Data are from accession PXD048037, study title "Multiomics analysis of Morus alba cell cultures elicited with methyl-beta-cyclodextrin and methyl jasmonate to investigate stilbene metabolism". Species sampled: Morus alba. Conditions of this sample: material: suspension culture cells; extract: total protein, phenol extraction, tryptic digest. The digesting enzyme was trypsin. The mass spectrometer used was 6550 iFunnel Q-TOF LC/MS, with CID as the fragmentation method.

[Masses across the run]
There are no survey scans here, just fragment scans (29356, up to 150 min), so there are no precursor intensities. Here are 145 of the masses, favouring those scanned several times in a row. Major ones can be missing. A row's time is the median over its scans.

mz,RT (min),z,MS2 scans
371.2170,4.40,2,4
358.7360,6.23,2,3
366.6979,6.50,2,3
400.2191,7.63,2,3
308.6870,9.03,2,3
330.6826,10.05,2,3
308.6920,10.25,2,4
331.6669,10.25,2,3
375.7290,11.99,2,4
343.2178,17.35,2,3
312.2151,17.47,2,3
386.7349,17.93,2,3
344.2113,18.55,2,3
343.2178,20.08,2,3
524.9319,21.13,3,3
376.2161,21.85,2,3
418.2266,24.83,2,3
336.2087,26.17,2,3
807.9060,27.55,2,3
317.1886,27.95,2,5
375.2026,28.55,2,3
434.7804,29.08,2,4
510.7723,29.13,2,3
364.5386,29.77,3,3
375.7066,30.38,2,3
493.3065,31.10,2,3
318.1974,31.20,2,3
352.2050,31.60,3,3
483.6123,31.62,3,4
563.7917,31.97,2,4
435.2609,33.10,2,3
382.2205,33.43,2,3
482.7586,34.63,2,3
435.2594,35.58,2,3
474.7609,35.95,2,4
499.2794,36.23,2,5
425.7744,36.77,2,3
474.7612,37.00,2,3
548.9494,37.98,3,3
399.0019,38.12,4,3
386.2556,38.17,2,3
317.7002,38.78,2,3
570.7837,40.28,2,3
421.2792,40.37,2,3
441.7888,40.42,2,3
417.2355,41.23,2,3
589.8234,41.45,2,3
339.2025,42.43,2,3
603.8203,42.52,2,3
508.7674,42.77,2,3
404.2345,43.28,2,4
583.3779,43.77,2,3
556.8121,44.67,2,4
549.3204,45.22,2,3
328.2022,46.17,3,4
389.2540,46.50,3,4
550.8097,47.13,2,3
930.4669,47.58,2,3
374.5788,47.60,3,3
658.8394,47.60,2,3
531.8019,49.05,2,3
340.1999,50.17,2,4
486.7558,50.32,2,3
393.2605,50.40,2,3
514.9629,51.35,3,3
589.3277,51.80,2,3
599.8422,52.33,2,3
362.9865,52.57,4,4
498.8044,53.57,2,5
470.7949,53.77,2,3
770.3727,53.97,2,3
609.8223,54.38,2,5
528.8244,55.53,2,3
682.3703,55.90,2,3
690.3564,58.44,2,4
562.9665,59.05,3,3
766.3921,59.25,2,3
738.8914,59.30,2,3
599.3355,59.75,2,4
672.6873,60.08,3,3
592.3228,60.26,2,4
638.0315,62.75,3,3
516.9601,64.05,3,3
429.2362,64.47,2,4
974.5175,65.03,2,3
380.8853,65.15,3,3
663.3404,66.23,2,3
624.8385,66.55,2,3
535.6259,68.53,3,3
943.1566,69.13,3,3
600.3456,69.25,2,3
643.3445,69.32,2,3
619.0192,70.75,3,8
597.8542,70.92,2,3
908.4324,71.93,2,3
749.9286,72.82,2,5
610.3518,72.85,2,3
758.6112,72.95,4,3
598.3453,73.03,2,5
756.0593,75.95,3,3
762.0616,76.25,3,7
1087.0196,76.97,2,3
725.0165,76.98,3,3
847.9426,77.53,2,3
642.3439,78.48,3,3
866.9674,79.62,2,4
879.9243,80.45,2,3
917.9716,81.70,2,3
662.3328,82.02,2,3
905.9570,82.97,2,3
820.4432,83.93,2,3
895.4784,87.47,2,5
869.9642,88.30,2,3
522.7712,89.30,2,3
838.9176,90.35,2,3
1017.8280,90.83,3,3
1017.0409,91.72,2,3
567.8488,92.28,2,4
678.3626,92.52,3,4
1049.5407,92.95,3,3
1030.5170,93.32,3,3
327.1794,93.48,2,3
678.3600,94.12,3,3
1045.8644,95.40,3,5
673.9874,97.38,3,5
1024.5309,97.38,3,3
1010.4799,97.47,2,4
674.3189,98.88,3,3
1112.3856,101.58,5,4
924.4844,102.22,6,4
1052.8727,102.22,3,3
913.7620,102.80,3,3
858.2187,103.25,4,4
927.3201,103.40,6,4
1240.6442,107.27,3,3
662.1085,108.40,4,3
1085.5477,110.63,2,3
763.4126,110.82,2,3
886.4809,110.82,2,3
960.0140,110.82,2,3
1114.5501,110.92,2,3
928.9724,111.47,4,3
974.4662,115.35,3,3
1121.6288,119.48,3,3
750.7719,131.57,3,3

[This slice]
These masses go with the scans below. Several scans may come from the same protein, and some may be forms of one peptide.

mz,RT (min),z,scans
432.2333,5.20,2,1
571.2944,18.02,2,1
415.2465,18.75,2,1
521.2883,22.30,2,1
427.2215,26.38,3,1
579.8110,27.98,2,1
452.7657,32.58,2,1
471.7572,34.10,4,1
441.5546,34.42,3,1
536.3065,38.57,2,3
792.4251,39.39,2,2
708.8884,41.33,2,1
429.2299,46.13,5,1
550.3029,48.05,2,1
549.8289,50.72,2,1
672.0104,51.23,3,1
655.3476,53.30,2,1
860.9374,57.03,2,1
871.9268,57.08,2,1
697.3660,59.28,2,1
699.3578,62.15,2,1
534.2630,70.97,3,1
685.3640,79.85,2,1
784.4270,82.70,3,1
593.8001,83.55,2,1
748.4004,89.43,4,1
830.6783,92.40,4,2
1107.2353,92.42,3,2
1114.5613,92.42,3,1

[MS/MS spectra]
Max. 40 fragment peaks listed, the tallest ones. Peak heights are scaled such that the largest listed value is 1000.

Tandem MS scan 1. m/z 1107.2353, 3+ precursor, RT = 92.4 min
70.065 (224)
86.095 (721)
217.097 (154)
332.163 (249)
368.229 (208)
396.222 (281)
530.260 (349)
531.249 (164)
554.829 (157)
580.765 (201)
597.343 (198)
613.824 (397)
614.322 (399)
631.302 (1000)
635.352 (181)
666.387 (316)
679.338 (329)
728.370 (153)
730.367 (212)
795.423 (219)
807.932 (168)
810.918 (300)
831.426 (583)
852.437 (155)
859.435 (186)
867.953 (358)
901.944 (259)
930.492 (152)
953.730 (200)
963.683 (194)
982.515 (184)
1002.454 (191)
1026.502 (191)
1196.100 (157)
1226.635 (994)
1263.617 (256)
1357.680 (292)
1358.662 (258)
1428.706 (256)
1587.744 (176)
Candidate: LINEPVEGGEGNLLGQLSAAMPQAVTVTPEER, 90%
Protein: Ubiquitin receptor RAD23 (L484_008644, W9SB85, Morus notabilis)
Peak annotations:
m/z 530.260: y4
m/z 631.302: y5
m/z 730.367: y6
m/z 831.426: y7
m/z 930.492: y8
m/z 1226.635: y11
m/z 613.824: y11(2+)
m/z 1357.680: y12
m/z 679.338: y12(2+)
m/z 1428.706: y13
m/z 666.387: b6
m/z 795.423: b7
m/z 852.437: b8
m/z 396.222: internal PQAV
m/z 70.065: imm(P)
m/z 86.095: imm(L/I)
m/z 614.322: y11(2+) iso1

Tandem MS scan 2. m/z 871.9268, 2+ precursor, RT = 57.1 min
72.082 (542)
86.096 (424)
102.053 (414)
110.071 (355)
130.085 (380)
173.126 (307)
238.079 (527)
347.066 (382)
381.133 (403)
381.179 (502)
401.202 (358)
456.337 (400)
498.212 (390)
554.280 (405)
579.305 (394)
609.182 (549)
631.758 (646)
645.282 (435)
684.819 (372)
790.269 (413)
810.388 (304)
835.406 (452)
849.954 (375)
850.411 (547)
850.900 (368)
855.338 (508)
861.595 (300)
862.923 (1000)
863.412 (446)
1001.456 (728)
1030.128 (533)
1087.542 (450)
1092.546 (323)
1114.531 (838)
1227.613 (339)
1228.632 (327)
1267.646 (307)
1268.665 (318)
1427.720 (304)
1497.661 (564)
Candidate: EGETVLLPEYGGTEVK, carrying a sodium ion in place of a proton (+21.982 Da) at an undetermined site, 40%
Protein: Protein groES (L484_013551, W9R2W1, Morus notabilis), if the peptide is right
Peak annotations:
m/z 1001.456: y9
m/z 1114.531: y10
m/z 1227.613: y11
m/z 1427.720: y13
m/z 1497.661: b14
m/z 130.085: y1-NH3
m/z 498.212: b5-H2O
m/z 102.053: a1
m/z 862.923: prec-H2O(2+)
m/z 863.412: prec-NH3(2+)
m/z 72.082: imm(V)
m/z 86.096: imm(L/I)

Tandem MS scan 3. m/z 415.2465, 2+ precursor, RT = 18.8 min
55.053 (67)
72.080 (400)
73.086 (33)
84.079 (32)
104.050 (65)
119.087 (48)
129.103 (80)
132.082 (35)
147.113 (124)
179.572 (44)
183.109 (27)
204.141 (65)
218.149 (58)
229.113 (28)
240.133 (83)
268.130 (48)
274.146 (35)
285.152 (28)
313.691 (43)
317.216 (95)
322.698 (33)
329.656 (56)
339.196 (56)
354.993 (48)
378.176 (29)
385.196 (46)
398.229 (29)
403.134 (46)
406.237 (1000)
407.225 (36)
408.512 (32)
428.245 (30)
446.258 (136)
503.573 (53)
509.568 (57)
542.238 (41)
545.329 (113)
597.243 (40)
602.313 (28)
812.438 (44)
Candidate: QGVVEVAK, 90%
Protein: Proteasome subunit alpha type (L484_013680, W9QQK4, Morus notabilis)
Peak annotations:
m/z 147.113: y1
m/z 218.149: y2
m/z 317.216: y3
m/z 446.258: y4
m/z 545.329: y5
m/z 322.698: y6(2+)
m/z 285.152: b3
m/z 129.103: y1-H2O
m/z 428.245: y4-H2O
m/z 313.691: y6-H2O(2+)
m/z 268.130: b3-NH3
m/z 406.237: prec-H2O(2+)
m/z 72.080: imm(V)
m/z 84.079: imm(K-NH3)

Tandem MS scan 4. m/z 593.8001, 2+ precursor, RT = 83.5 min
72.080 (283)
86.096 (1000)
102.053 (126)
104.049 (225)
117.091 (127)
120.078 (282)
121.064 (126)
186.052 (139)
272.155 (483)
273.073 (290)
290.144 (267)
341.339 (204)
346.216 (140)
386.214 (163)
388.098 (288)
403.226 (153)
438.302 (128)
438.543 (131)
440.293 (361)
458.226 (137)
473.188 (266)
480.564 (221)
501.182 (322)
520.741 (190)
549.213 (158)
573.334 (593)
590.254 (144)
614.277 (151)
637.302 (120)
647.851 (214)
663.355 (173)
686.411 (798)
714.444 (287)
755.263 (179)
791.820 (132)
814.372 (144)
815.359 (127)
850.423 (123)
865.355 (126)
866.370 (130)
Candidate: (+27.99)-EDDILGILRD, 85%
Protein: Protein groES (L484_013551, W9R2W1, Morus notabilis)
Peak annotations:
m/z 290.144: y2
m/z 403.226: y3
m/z 573.334: y5
m/z 686.411: y6
m/z 273.073: b2
m/z 388.098: b3
m/z 501.182: b4
m/z 614.277: b5
m/z 473.188: a4
m/z 86.096: imm(L/I)
m/z 102.053: imm(E)

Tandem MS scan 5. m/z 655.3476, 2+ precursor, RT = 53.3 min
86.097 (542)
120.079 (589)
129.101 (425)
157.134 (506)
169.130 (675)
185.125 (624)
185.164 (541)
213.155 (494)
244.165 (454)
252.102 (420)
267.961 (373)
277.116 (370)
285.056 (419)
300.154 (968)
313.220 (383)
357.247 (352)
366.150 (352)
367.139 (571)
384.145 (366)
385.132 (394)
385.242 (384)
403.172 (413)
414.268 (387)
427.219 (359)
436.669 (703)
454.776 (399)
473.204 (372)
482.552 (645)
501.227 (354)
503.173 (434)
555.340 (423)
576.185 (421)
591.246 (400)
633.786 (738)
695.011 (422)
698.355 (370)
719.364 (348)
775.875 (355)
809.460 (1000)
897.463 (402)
Candidate: ALDIGEDPAALPK, 90%
Protein: Ras-related protein RABA1f (L484_015029, W9S741, Morus notabilis)
Peak annotations:
m/z 244.165: y2
m/z 357.247: y3
m/z 897.463: y9
m/z 185.125: b2
m/z 300.154: b3
m/z 129.101: y1-H2O
m/z 157.134: a2
m/z 86.097: imm(L/I)

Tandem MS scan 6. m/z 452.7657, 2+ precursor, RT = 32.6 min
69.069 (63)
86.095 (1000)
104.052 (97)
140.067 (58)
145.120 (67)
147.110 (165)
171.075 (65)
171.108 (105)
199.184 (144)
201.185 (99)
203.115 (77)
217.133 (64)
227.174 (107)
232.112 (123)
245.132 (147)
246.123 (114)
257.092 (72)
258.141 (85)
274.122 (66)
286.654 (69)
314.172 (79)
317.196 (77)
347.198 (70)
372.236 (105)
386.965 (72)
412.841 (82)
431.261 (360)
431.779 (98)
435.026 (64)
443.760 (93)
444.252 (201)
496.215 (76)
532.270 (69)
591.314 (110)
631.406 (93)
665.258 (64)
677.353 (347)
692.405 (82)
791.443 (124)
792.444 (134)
Candidate: unknown

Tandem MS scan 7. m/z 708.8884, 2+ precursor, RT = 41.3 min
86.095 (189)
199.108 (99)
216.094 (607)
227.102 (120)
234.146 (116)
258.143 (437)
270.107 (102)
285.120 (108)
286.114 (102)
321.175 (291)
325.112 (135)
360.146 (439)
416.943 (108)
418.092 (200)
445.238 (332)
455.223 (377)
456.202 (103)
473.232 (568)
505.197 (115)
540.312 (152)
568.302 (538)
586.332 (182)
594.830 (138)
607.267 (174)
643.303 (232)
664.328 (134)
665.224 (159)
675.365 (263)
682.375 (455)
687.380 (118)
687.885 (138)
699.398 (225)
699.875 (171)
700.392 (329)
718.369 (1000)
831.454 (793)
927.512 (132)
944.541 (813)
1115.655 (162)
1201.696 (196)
Candidate: TNSGIILPEK(+43.01)SSK, 90%
Protein: Protein groES (L484_013551, W9R2W1, Morus notabilis)
Peak annotations:
m/z 234.146: y2
m/z 321.175: y3
m/z 718.369: y6
m/z 831.454: y7
m/z 944.541: y8
m/z 1201.696: y11
m/z 216.094: b2
m/z 360.146: b4
m/z 473.232: b5
m/z 699.398: b7
m/z 927.512: y8-NH3
m/z 285.120: b3-H2O
m/z 455.223: b5-H2O
m/z 456.202: b5-NH3
m/z 568.302: b6-H2O
m/z 682.375: b7-NH3
m/z 445.238: a5
m/z 699.875: prec-H2O(2+)
m/z 199.108: internal PE-CO
m/z 227.102: internal PE
m/z 258.143: internal SGI
m/z 86.095: imm(L/I)

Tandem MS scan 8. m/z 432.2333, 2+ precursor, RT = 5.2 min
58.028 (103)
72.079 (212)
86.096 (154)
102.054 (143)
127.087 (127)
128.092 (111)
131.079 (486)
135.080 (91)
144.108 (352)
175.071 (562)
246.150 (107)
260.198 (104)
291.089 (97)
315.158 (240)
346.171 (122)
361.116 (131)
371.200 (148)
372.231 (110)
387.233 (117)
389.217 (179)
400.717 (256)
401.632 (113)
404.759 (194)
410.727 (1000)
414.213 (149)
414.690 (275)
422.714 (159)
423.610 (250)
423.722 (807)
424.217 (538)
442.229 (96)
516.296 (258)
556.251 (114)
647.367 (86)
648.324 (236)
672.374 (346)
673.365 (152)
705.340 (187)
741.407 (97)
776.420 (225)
Candidate: unknown

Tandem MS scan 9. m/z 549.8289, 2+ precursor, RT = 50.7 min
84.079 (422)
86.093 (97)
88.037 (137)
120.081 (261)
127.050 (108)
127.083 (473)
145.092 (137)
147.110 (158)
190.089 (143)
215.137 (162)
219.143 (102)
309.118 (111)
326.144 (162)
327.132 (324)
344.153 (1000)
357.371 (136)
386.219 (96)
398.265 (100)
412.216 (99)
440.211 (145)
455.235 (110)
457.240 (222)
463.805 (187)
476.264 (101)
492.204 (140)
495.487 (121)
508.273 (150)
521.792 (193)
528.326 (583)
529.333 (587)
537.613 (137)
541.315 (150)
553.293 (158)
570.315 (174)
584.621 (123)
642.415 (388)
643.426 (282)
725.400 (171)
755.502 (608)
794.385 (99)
Candidate: DGK(+43.01)LIPATLK, 40%
Protein: Protein groES (L484_013551, W9R2W1, Morus notabilis), if the peptide is right
Peak annotations:
m/z 529.333: y5
m/z 642.415: y6
m/z 755.502: y7
m/z 463.805: y8(2+)
m/z 344.153: b3
m/z 457.240: b4
m/z 326.144: b3-H2O
m/z 327.132: b3-NH3
m/z 440.211: b4-NH3
m/z 553.293: b5-NH3
m/z 541.315: prec-NH3(2+)
m/z 215.137: internal TL

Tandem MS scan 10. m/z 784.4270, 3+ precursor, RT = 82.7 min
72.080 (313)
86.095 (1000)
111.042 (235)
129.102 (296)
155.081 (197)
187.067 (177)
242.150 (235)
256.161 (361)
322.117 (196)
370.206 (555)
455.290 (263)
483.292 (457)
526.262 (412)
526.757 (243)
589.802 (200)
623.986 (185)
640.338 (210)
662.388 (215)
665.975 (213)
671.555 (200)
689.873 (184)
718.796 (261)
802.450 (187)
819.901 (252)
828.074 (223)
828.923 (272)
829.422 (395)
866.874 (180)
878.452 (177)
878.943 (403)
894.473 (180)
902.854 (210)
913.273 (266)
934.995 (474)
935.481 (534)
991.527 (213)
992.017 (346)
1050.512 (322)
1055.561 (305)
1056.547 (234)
Candidate: GALGALLVYDVTKPTTFENVSR, 90%
Protein: a variant or close relative of Ras-related protein RABA1f (L484_015029, W9S741, Morus notabilis)
Peak annotations:
m/z 1050.512: y9
m/z 589.802: y10(2+)
m/z 640.338: y11(2+)
m/z 689.873: y12(2+)
m/z 828.923: y14(2+)
m/z 878.452: y15(2+)
m/z 934.995: y16(2+)
m/z 991.527: y17(2+)
m/z 1055.561: y19(2+)
m/z 242.150: b3
m/z 370.206: b5
m/z 483.292: b6
m/z 819.901: y14-H2O(2+)
m/z 72.080: imm(V)
m/z 86.095: imm(L/I)
m/z 829.422: y14(2+) iso1

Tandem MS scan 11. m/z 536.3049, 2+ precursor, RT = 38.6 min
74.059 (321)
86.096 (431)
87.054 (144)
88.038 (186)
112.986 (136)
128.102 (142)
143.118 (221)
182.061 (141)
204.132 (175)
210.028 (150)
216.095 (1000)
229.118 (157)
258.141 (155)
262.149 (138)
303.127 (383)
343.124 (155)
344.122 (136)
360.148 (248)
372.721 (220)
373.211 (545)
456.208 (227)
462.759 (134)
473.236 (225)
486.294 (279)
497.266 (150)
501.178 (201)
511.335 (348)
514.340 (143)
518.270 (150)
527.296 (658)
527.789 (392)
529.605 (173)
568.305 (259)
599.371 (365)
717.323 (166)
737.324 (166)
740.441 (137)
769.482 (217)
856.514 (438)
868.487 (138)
Against scan 7, this peptide measures about 345.17 Da lighter. Recurring here: scan 7's b2, b4 and b5. Shifted by that mass: that scan's y6 to 373.211 (y3 here), y7 to 486.294 (y4 here), y8 to 599.371 (y5 here), y11 to 856.514 (y8 here).
Candidate: TNSGIILPEK, 99%
Protein: Protein groES (L484_013551, W9R2W1, Morus notabilis)
Peak annotations:
m/z 373.211: y3
m/z 486.294: y4
m/z 599.371: y5
m/z 769.482: y7
m/z 856.514: y8
m/z 216.095: b2
m/z 303.127: b3
m/z 360.148: b4
m/z 473.236: b5
m/z 258.141: y2-H2O
m/z 343.124: b4-NH3
m/z 456.208: b5-NH3
m/z 568.305: b6-H2O
m/z 74.059: a1
m/z 527.296: prec-H2O(2+)
m/z 527.789: prec-NH3(2+)
m/z 86.096: imm(L/I)
m/z 87.054: imm(N)

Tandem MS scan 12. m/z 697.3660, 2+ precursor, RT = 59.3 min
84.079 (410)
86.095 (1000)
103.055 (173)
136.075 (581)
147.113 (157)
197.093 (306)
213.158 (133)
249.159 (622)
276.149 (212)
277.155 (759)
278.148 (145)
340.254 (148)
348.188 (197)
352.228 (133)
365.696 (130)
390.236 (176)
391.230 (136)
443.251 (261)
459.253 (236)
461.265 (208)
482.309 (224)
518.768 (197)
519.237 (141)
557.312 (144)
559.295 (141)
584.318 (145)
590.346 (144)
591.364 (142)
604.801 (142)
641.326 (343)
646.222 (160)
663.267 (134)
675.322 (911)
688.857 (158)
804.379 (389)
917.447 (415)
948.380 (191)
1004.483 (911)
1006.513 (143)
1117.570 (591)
Candidate: LYISLEGVDQEK, 99%
Protein: Calcyclin-binding protein (L484_021659, W9S6M3, Morus notabilis)
Peak annotations:
m/z 147.113: y1
m/z 276.149: y2
m/z 519.237: y4
m/z 675.322: y6
m/z 804.379: y7
m/z 917.447: y8
m/z 1004.483: y9
m/z 1117.570: y10
m/z 559.295: y10(2+)
m/z 277.155: b2
m/z 390.236: b3
m/z 590.346: b5
m/z 459.253: b4-H2O
m/z 249.159: a2
m/z 688.857: prec-NH3(2+)
m/z 84.079: imm(K-NH3)
m/z 86.095: imm(L/I)
m/z 136.075: imm(Y)

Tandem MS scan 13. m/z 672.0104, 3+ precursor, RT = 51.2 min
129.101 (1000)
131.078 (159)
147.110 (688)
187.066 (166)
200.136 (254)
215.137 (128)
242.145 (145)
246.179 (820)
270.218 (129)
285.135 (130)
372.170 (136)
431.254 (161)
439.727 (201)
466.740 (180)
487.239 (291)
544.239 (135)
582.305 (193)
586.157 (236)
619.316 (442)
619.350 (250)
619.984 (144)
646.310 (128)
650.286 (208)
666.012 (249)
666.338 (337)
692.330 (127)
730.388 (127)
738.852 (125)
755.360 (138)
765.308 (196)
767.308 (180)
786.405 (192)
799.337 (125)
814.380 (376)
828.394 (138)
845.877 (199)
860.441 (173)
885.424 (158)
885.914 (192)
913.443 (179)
Candidate: GTHFEIEVKPEDTVADVK, 90%
Protein: Ubiquitin receptor RAD23 (L484_008644, W9SB85, Morus notabilis)
Peak annotations:
m/z 147.110: y1
m/z 246.179: y2
m/z 487.239: y9(2+)
m/z 786.405: y14(2+)
m/z 619.316: y16(3+)
m/z 814.380: b7
m/z 913.443: b8
m/z 129.101: y1-H2O
m/z 666.012: prec-H2O(3+)
m/z 666.338: prec-NH3(3+)
m/z 372.170: internal EIE

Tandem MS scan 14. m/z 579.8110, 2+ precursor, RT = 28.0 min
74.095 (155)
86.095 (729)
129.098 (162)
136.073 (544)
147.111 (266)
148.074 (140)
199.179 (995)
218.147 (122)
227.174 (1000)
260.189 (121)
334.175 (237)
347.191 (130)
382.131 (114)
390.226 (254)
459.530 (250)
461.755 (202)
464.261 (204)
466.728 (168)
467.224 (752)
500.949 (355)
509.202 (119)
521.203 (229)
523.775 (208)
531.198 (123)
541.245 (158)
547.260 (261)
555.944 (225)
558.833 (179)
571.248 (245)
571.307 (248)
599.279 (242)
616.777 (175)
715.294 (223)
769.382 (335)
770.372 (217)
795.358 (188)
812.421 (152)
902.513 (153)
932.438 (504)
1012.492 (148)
Candidate: IIYGIHDEAK, 99%
Protein: Proteasome subunit alpha type (L484_013680, W9QQK4, Morus notabilis)
Peak annotations:
m/z 147.111: y1
m/z 218.147: y2
m/z 347.191: y3
m/z 599.279: y5
m/z 769.382: y7
m/z 932.438: y8
m/z 466.728: y8(2+)
m/z 227.174: b2
m/z 812.421: b7
m/z 1012.492: b9
m/z 199.179: a2
m/z 571.307: prec-NH3(2+)
m/z 334.175: internal IYG
m/z 382.131: internal HDE
m/z 86.095: imm(L/I)
m/z 136.073: imm(Y)

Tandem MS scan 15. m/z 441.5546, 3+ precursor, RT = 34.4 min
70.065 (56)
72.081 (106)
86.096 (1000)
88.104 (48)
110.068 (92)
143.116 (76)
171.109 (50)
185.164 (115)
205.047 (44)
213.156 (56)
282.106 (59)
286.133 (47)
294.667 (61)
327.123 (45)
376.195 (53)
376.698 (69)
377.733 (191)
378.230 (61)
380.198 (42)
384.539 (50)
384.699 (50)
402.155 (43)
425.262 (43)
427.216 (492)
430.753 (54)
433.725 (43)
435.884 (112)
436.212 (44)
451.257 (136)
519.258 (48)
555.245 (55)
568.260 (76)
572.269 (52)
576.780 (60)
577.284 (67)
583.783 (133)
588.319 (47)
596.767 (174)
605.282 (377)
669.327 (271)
Candidate: LGDK(+43.01)DYHLYR, 85%
Protein: Protein groES (L484_013551, W9R2W1, Morus notabilis)
Peak annotations:
m/z 451.257: y3
m/z 588.319: y4
m/z 294.667: y4(2+)
m/z 376.195: y5(2+)
m/z 519.258: y7(2+)
m/z 576.780: y8(2+)
m/z 605.282: y9(2+)
m/z 171.109: b2
m/z 286.133: b3
m/z 572.269: b5
m/z 568.260: y8-NH3(2+)
m/z 596.767: y9-NH3(2+)
m/z 555.245: b5-NH3
m/z 143.116: a2
m/z 435.884: prec-NH3(3+)
m/z 86.096: imm(L/I)
m/z 110.068: imm(H)
m/z 577.284: y8(2+) iso1

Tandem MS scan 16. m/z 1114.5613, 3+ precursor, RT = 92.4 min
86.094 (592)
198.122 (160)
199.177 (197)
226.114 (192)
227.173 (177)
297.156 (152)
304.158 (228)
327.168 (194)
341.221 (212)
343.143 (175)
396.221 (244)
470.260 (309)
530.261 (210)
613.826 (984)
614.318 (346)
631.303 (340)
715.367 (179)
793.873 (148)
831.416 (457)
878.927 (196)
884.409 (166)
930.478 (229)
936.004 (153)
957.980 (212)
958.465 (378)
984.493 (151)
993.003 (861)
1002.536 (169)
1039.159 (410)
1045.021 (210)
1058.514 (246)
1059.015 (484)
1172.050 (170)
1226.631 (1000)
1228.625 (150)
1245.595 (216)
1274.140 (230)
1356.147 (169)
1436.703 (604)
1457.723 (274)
Candidate: LINEPVEGGEGNLLGQLSAAMPQAVTVTPEER plus a sodium ion in place of a proton (+21.982 Da), site not determined, 40%
Protein: Ubiquitin receptor RAD23 (L484_008644, W9SB85, Morus notabilis), if the peptide is right
Peak annotations:
m/z 304.158: y2
m/z 530.261: y4
m/z 631.303: y5
m/z 831.416: y7
m/z 930.478: y8
m/z 1226.631: y11
m/z 613.826: y11(2+)
m/z 1245.595: y24(2+)
m/z 1274.140: y25(2+)
m/z 1436.703: y28(2+)
m/z 227.173: b2
m/z 341.221: b3
m/z 470.260: b4
m/z 1457.723: b14
m/z 984.493: y9-NH3
m/z 199.177: a2
m/z 297.156: internal PQA
m/z 396.221: internal PQAV
m/z 86.094: imm(L/I)

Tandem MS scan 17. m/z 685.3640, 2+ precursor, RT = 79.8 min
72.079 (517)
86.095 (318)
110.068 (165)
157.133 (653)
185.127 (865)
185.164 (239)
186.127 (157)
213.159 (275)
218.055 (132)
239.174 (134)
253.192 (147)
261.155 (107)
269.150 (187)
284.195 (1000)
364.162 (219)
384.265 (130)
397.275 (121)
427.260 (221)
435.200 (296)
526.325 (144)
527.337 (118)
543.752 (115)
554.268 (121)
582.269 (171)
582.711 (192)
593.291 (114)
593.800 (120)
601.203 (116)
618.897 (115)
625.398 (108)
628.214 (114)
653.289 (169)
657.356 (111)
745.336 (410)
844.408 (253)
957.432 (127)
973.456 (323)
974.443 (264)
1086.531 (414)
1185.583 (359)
Candidate: ALVLEVYFACNK, 99%
Protein: Ubiquitin receptor RAD23 (L484_008644, W9SB85, Morus notabilis)
Peak annotations:
m/z 261.155: y2
m/z 364.162: y3
m/z 435.200: y4
m/z 582.269: y5
m/z 745.336: y6
m/z 844.408: y7
m/z 973.456: y8
m/z 1086.531: y9
m/z 1185.583: y10
m/z 593.291: y10(2+)
m/z 185.127: b2
m/z 284.195: b3
m/z 397.275: b4
m/z 526.325: b5
m/z 625.398: b6
m/z 157.133: a2
m/z 185.164: internal LV-CO
m/z 213.159: internal LV
m/z 72.079: imm(V)
m/z 86.095: imm(L/I)

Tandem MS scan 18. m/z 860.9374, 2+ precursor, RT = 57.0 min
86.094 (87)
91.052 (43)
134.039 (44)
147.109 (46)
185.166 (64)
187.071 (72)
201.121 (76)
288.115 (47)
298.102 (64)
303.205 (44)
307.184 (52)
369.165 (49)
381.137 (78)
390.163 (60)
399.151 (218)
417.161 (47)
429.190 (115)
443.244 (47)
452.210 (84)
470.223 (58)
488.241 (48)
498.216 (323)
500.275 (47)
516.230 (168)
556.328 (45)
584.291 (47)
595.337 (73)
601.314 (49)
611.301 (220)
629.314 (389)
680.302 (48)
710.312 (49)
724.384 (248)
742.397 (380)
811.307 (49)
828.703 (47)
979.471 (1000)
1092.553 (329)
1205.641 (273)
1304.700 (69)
Candidate: EGETVLLPEYGGTEVK, 90%
Protein: Protein groES (L484_013551, W9R2W1, Morus notabilis)
Peak annotations:
m/z 979.471: y9
m/z 1092.553: y10
m/z 1205.641: y11
m/z 1304.700: y12
m/z 187.071: b2
m/z 417.161: b4
m/z 516.230: b5
m/z 629.314: b6
m/z 742.397: b7
m/z 298.102: b3-H2O
m/z 399.151: b4-H2O
m/z 498.216: b5-H2O
m/z 611.301: b6-H2O
m/z 724.384: b7-H2O
m/z 288.115: a3
m/z 601.314: a6
m/z 390.163: internal PEY
m/z 86.094: imm(L/I)

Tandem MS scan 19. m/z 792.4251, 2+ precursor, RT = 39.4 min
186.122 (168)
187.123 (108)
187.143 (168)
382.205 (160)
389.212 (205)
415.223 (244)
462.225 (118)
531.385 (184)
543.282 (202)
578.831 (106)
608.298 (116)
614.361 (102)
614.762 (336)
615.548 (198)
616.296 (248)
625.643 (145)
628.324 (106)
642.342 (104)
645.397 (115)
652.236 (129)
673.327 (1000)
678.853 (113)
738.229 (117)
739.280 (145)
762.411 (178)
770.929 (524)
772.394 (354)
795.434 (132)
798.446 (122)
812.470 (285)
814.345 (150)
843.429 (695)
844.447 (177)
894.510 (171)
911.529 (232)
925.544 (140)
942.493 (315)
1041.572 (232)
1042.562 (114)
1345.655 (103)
Candidate: LNSGK(+43.01)VVAVGPGATDR, 70%; else (+43.01)-LNSGKVVAVGPGATDR, 15%
Localization is not certain.
Protein: Protein groES (L484_013551, W9R2W1, Morus notabilis)
Peak annotations, taking the likeliest candidate:
m/z 462.225: y4
m/z 616.296: y6
m/z 673.327: y7
m/z 772.394: y8
m/z 843.429: y9
m/z 942.493: y10
m/z 1041.572: y11
m/z 678.853: y14(2+)
m/z 543.282: b5
m/z 812.470: b8
m/z 911.529: b9
m/z 795.434: b8-NH3
m/z 894.510: b9-NH3

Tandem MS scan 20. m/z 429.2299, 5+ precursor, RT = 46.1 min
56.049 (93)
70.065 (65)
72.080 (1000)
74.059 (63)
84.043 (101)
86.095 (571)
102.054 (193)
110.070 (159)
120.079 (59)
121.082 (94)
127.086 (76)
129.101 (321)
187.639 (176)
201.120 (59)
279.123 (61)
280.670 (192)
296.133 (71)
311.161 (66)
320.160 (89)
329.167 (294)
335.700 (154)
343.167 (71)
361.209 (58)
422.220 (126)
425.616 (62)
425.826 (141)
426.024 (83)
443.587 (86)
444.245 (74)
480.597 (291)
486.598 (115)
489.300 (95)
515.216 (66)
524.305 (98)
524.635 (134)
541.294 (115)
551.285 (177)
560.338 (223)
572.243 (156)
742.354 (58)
Candidate: GTHFEIEVKPEDTVADVKK, 99%
Protein: Ubiquitin receptor RAD23 (L484_008644, W9SB85, Morus notabilis)
Peak annotations:
m/z 74.059: y1(2+)
m/z 187.639: y3(2+)
m/z 489.300: y4
m/z 560.338: y5
m/z 280.670: y5(2+)
m/z 551.285: y10(2+)
m/z 443.587: y12(3+)
m/z 486.598: y13(3+)
m/z 296.133: b3
m/z 572.243: b5
m/z 343.167: b6(2+)
m/z 742.354: b13(2+)
m/z 129.101: y1-H2O
m/z 425.616: prec-H2O(5+)
m/z 425.826: prec-NH3(5+)
m/z 70.065: imm(P)
m/z 72.080: imm(V)
m/z 84.043: imm(E-H2O)
m/z 86.095: imm(L/I)
m/z 102.054: imm(E)
m/z 110.070: imm(H)
m/z 120.079: imm(F)
m/z 426.024: prec-NH3(5+) iso1

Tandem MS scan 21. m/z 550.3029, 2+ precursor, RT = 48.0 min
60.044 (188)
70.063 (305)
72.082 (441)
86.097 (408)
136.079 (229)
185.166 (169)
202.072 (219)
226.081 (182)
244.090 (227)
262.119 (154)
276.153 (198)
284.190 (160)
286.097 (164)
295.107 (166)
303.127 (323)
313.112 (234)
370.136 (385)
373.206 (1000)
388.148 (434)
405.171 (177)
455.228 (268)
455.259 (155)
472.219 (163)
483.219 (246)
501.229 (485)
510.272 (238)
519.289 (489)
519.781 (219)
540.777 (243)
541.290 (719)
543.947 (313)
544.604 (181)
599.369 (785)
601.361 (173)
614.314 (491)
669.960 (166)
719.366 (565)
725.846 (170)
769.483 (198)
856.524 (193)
Relative to scan 11, the neutral mass is about 28.00 Da heavier. Shared peaks include scan 11's y3, y5, y7 and y8. Moved by the same mass: that scan's b2 to 244.090, b4 to 388.148, b5 to 501.229.
Candidate: (+27.99)-TNSGIILPEK, 90%
Protein: Protein groES (L484_013551, W9R2W1, Morus notabilis)
Peak annotations:
m/z 276.153: y2
m/z 373.206: y3
m/z 599.369: y5
m/z 769.483: y7
m/z 856.524: y8
m/z 244.090: b2
m/z 388.148: b4
m/z 501.229: b5
m/z 614.314: b6
m/z 226.081: b2-H2O
m/z 313.112: b3-H2O
m/z 370.136: b4-H2O
m/z 483.219: b5-H2O
m/z 303.127: a3
m/z 541.290: prec-H2O(2+)
m/z 60.044: imm(S)
m/z 70.063: imm(P)
m/z 86.097: imm(L/I)

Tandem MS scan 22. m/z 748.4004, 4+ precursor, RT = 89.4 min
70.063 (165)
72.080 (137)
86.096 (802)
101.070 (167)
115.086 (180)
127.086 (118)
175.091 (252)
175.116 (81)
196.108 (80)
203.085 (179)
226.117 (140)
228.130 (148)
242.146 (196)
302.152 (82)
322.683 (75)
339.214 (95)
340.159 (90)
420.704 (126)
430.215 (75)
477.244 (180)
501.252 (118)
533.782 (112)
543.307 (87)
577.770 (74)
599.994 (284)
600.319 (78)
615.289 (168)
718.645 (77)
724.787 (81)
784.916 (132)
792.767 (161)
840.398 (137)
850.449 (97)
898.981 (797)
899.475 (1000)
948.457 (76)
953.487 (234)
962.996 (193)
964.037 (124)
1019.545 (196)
Candidate: AMVQANPQILQPMLQE(+14.02)LGKQNPQLMR, 45%; else AMVQANPQILQPMLQELGK(+14.02)QNPQLMR, 40%
Localization is not certain.
Protein: Ubiquitin receptor RAD23 (L484_008644, W9SB85, Morus notabilis)
Peak annotations, taking the likeliest candidate:
m/z 175.116: y1
m/z 322.683: y5(2+)
m/z 850.449: y14(2+)
m/z 898.981: y15(2+)
m/z 962.996: y16(2+)
m/z 1019.545: y17(2+)
m/z 792.767: y20(3+)
m/z 203.085: b2
m/z 302.152: b3
m/z 430.215: b4
m/z 501.252: b5
m/z 615.289: b6
m/z 840.398: b8
m/z 953.487: b9
m/z 175.091: a2
m/z 226.117: internal PQ
m/z 340.159: internal NPQ
m/z 70.063: imm(P)
m/z 72.080: imm(V)
m/z 86.096: imm(L/I)
m/z 101.070: imm(Q)
m/z 899.475: y15(2+) iso1

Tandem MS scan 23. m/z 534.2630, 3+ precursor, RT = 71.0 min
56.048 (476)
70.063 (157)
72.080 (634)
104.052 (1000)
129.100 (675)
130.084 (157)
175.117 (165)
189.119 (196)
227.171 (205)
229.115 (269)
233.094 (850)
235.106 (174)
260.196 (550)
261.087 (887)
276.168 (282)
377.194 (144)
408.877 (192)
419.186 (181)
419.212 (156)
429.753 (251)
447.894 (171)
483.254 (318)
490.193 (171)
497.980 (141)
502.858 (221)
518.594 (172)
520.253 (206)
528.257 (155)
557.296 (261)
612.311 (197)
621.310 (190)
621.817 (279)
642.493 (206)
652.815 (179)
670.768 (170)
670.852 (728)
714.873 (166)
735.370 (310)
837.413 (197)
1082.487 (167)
Candidate: MEVEFKPMSFDIK, 99%
Protein: Calcyclin-binding protein (L484_021659, W9S6M3, Morus notabilis)
Peak annotations:
m/z 260.196: y2
m/z 837.413: y7
m/z 419.212: y7(2+)
m/z 483.254: y8(2+)
m/z 621.310: y10(2+)
m/z 670.852: y11(2+)
m/z 735.370: y12(2+)
m/z 261.087: b2
m/z 129.100: y1-H2O
m/z 130.084: y1-NH3
m/z 612.311: y10-H2O(2+)
m/z 233.094: a2
m/z 528.257: prec-H2O(3+)
m/z 229.115: internal EV
m/z 235.106: internal SF
m/z 276.168: internal FK
m/z 70.063: imm(P)
m/z 72.080: imm(V)
m/z 104.052: imm(M)
m/z 621.817: y10(2+) iso1

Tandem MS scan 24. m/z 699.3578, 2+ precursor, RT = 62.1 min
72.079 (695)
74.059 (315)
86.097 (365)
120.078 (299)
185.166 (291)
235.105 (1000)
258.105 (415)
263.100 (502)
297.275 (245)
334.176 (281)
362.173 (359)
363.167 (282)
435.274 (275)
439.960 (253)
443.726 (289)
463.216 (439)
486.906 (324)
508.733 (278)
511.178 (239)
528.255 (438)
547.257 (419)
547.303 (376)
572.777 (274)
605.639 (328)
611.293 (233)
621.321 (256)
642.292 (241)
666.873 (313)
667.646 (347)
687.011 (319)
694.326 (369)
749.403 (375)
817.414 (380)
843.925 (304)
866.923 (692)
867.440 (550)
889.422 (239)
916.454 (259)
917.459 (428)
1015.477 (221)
Candidate: unidentified

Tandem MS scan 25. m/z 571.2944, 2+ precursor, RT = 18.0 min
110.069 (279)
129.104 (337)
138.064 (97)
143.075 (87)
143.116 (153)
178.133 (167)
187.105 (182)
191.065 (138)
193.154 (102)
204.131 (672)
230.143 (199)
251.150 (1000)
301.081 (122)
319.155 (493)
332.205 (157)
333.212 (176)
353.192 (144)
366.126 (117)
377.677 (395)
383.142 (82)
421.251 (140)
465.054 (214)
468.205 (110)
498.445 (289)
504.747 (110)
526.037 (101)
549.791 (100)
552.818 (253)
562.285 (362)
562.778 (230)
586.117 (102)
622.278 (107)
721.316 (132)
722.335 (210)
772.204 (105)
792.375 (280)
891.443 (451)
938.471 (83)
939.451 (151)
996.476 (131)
Candidate: HLVAVSTDDGK, 99%
Protein: a variant or close relative of Ras-related protein RABA1f (L484_015029, W9S741, Morus notabilis)
Peak annotations:
m/z 204.131: y2
m/z 319.155: y3
m/z 622.278: y6
m/z 792.375: y8
m/z 891.443: y9
m/z 251.150: b2
m/z 421.251: b4
m/z 938.471: b9
m/z 129.104: y1-H2O
m/z 187.105: y2-NH3
m/z 332.205: b3-H2O
m/z 562.285: prec-H2O(2+)
m/z 562.778: prec-NH3(2+)
m/z 110.069: imm(H)

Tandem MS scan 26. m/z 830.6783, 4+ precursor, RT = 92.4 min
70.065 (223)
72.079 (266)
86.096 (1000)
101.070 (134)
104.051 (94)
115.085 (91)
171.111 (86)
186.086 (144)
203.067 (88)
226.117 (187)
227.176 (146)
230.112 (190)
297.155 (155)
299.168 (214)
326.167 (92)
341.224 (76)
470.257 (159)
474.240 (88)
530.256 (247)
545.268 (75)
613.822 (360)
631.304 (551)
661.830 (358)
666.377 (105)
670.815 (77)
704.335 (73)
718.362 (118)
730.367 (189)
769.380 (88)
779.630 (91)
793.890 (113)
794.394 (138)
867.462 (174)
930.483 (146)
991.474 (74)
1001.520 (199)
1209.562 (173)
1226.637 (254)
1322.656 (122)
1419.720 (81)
Same neutral mass as scan 1, at another charge and at about the same time. Shared peaks include scan 1's b6, y4, y5, y6, y8, y11 and y11(2+).
Candidate: LINEPVEGGEGNLLGQLSAAMPQAVTVTPEER, 90%
Protein: Ubiquitin receptor RAD23 (L484_008644, W9SB85, Morus notabilis)
Peak annotations:
m/z 530.256: y4
m/z 631.304: y5
m/z 730.367: y6
m/z 930.483: y8
m/z 1001.520: y9
m/z 1226.637: y11
m/z 613.822: y11(2+)
m/z 793.890: y15(2+)
m/z 227.176: b2
m/z 341.224: b3
m/z 470.257: b4
m/z 666.377: b6
m/z 1209.562: b12
m/z 1322.656: b13
m/z 171.111: internal LG
m/z 186.086: internal GQ
m/z 226.117: internal PQ
m/z 230.112: internal SAA
m/z 297.155: internal PQA
m/z 299.168: internal LGQ
m/z 326.167: internal EPV
m/z 70.065: imm(P)
m/z 72.079: imm(V)
m/z 86.096: imm(L/I)
m/z 101.070: imm(Q)
m/z 104.051: imm(M)
m/z 794.394: y15(2+) iso1

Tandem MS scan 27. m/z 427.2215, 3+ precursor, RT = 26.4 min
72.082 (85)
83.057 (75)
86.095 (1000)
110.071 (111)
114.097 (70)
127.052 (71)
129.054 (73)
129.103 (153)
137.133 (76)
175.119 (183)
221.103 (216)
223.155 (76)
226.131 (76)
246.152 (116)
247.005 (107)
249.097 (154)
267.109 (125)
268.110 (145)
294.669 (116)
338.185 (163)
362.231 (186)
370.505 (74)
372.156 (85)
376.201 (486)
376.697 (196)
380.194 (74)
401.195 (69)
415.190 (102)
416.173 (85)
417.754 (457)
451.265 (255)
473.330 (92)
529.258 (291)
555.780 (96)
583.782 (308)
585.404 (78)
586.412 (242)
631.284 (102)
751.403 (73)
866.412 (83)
Compared with scan 15, this peptide measures about 43.00 Da lighter. The peaks in common include scan 15's y3, y4(2+) and y5(2+). Shifted by that mass, divided by the ion's charge: that scan's b5 to 529.258, y9(2+) to 583.782.
Candidate: LGDKDYHLYR, 99%
Protein: Protein groES (L484_013551, W9R2W1, Morus notabilis)
Peak annotations:
m/z 175.119: y1
m/z 338.185: y2
m/z 451.265: y3
m/z 294.669: y4(2+)
m/z 751.403: y5
m/z 376.201: y5(2+)
m/z 866.412: y6
m/z 583.782: y9(2+)
m/z 529.258: b5
m/z 415.190: b7(2+)
m/z 86.095: imm(L/I)
m/z 110.071: imm(H)

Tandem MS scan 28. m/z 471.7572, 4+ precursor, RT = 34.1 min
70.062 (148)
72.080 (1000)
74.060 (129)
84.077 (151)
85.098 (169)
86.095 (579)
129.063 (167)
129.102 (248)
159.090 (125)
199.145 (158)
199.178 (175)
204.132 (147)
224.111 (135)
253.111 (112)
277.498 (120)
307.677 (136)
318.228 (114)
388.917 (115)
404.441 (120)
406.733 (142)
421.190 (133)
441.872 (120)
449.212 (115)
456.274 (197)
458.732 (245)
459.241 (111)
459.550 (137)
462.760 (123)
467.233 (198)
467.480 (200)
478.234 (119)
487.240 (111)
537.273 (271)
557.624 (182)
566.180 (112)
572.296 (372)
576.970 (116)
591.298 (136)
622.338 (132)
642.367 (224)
Candidate: no peptide assigned

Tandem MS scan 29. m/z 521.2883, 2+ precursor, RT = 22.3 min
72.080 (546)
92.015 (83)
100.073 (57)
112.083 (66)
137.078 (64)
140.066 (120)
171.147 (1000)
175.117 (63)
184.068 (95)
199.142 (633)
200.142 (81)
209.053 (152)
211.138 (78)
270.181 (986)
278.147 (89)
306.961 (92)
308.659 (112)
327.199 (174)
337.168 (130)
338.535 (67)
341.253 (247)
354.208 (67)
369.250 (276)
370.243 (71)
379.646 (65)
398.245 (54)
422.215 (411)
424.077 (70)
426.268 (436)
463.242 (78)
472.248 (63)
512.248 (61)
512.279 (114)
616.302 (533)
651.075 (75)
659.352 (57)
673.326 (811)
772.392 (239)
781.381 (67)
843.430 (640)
Candidate: VVAVGPGATDR, 99%
Protein: Protein groES (L484_013551, W9R2W1, Morus notabilis)
Peak annotations:
m/z 175.117: y1
m/z 616.302: y6
m/z 308.659: y6(2+)
m/z 673.326: y7
m/z 337.168: y7(2+)
m/z 772.392: y8
m/z 843.430: y9
m/z 422.215: y9(2+)
m/z 199.142: b2
m/z 270.181: b3
m/z 369.250: b4
m/z 426.268: b5
m/z 463.242: y10-NH3(2+)
m/z 171.147: a2
m/z 341.253: a4
m/z 512.279: prec-H2O(2+)
m/z 327.199: internal VAVG
m/z 72.080: imm(V)

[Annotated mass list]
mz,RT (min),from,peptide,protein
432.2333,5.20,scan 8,unknown,-
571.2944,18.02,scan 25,HLVAVSTDDGK,a variant or close relative of Ras-related protein RABA1f (W9S741)
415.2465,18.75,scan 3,QGVVEVAK,Proteasome subunit alpha type (W9QQK4)
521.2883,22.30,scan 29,VVAVGPGATDR,Protein groES (W9R2W1)
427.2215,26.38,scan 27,LGDKDYHLYR,Protein groES (W9R2W1)
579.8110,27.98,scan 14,IIYGIHDEAK,Proteasome subunit alpha type (W9QQK4)
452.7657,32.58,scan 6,unknown,-
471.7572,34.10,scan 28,unknown,-
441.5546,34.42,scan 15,LGDK(+43.01)DYHLYR,Protein groES (W9R2W1)
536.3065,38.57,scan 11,TNSGIILPEK,Protein groES (W9R2W1)
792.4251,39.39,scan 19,LNSGK(+43.01)VVAVGPGATDR (site uncertain),Protein groES (W9R2W1)
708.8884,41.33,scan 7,TNSGIILPEK(+43.01)SSK,Protein groES (W9R2W1)
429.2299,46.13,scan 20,GTHFEIEVKPEDTVADVKK,Ubiquitin receptor RAD23 (W9SB85)
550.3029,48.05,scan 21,(+27.99)-TNSGIILPEK,Protein groES (W9R2W1)
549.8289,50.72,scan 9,DGK(+43.01)LIPATLK (only a guess),"Protein groES (W9R2W1), if the peptide is right"
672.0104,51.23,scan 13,GTHFEIEVKPEDTVADVK,Ubiquitin receptor RAD23 (W9SB85)
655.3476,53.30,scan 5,ALDIGEDPAALPK,Ras-related protein RABA1f (W9S741)
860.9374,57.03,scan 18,EGETVLLPEYGGTEVK,Protein groES (W9R2W1)
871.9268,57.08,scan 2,"EGETVLLPEYGGTEVK, carrying a sodium ion in place of a proton (+21.982 Da) at an undetermined site (only a guess)","Protein groES (W9R2W1), if the peptide is right"
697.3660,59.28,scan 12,LYISLEGVDQEK,Calcyclin-binding protein (W9S6M3)
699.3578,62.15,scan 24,unknown,-
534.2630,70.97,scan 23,MEVEFKPMSFDIK,Calcyclin-binding protein (W9S6M3)
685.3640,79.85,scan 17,ALVLEVYFACNK,Ubiquitin receptor RAD23 (W9SB85)
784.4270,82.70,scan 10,GALGALLVYDVTKPTTFENVSR,a variant or close relative of Ras-related protein RABA1f (W9S741)
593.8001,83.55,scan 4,(+27.99)-EDDILGILRD,Protein groES (W9R2W1)
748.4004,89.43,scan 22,AMVQANPQILQPMLQE(+14.02)LGKQNPQLMR (site uncertain),Ubiquitin receptor RAD23 (W9SB85)
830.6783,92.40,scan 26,LINEPVEGGEGNLLGQLSAAMPQAVTVTPEER,Ubiquitin receptor RAD23 (W9SB85)
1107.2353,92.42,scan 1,LINEPVEGGEGNLLGQLSAAMPQAVTVTPEER,Ubiquitin receptor RAD23 (W9SB85)
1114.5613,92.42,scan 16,"LINEPVEGGEGNLLGQLSAAMPQAVTVTPEER and a sodium ion in place of a proton (+21.982 Da), position not fixed by the fragments (only a guess)","Ubiquitin receptor RAD23 (W9SB85), if the peptide is right"

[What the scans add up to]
- Scans 1, 13, 17, 20, 22 and 26: 5 peptides of Ubiquitin receptor RAD23 (L484_008644, W9SB85, Morus notabilis). These scans cover residues 10-28, 308-333, 345-376 and 390-401 of its 421 residues. Scan 16 may belong here too.
- Scans 3 and 14: 2 peptides of Proteasome subunit alpha type (L484_013680, W9QQK4, Morus notabilis). These scans cover residues 188-205 of its 249 residues.
- Scans 4, 7, 11, 15, 18, 19, 21, 27 and 29: 7 peptides of Protein groES (L484_013551, W9R2W1, Morus notabilis). These scans cover residues 23-51 and 62-97 of its 97 residues. Scans 2 and 9 may belong here too.
- Scans 5, 10 and 25: 3 peptides of Ras-related protein RABA1f (L484_015029, W9S741, Morus notabilis) or of its close relatives.
- Scans 12 and 23: 2 peptides of Calcyclin-binding protein (L484_021659, W9S6M3, Morus notabilis). These scans cover residues 84-108 of its 217 residues.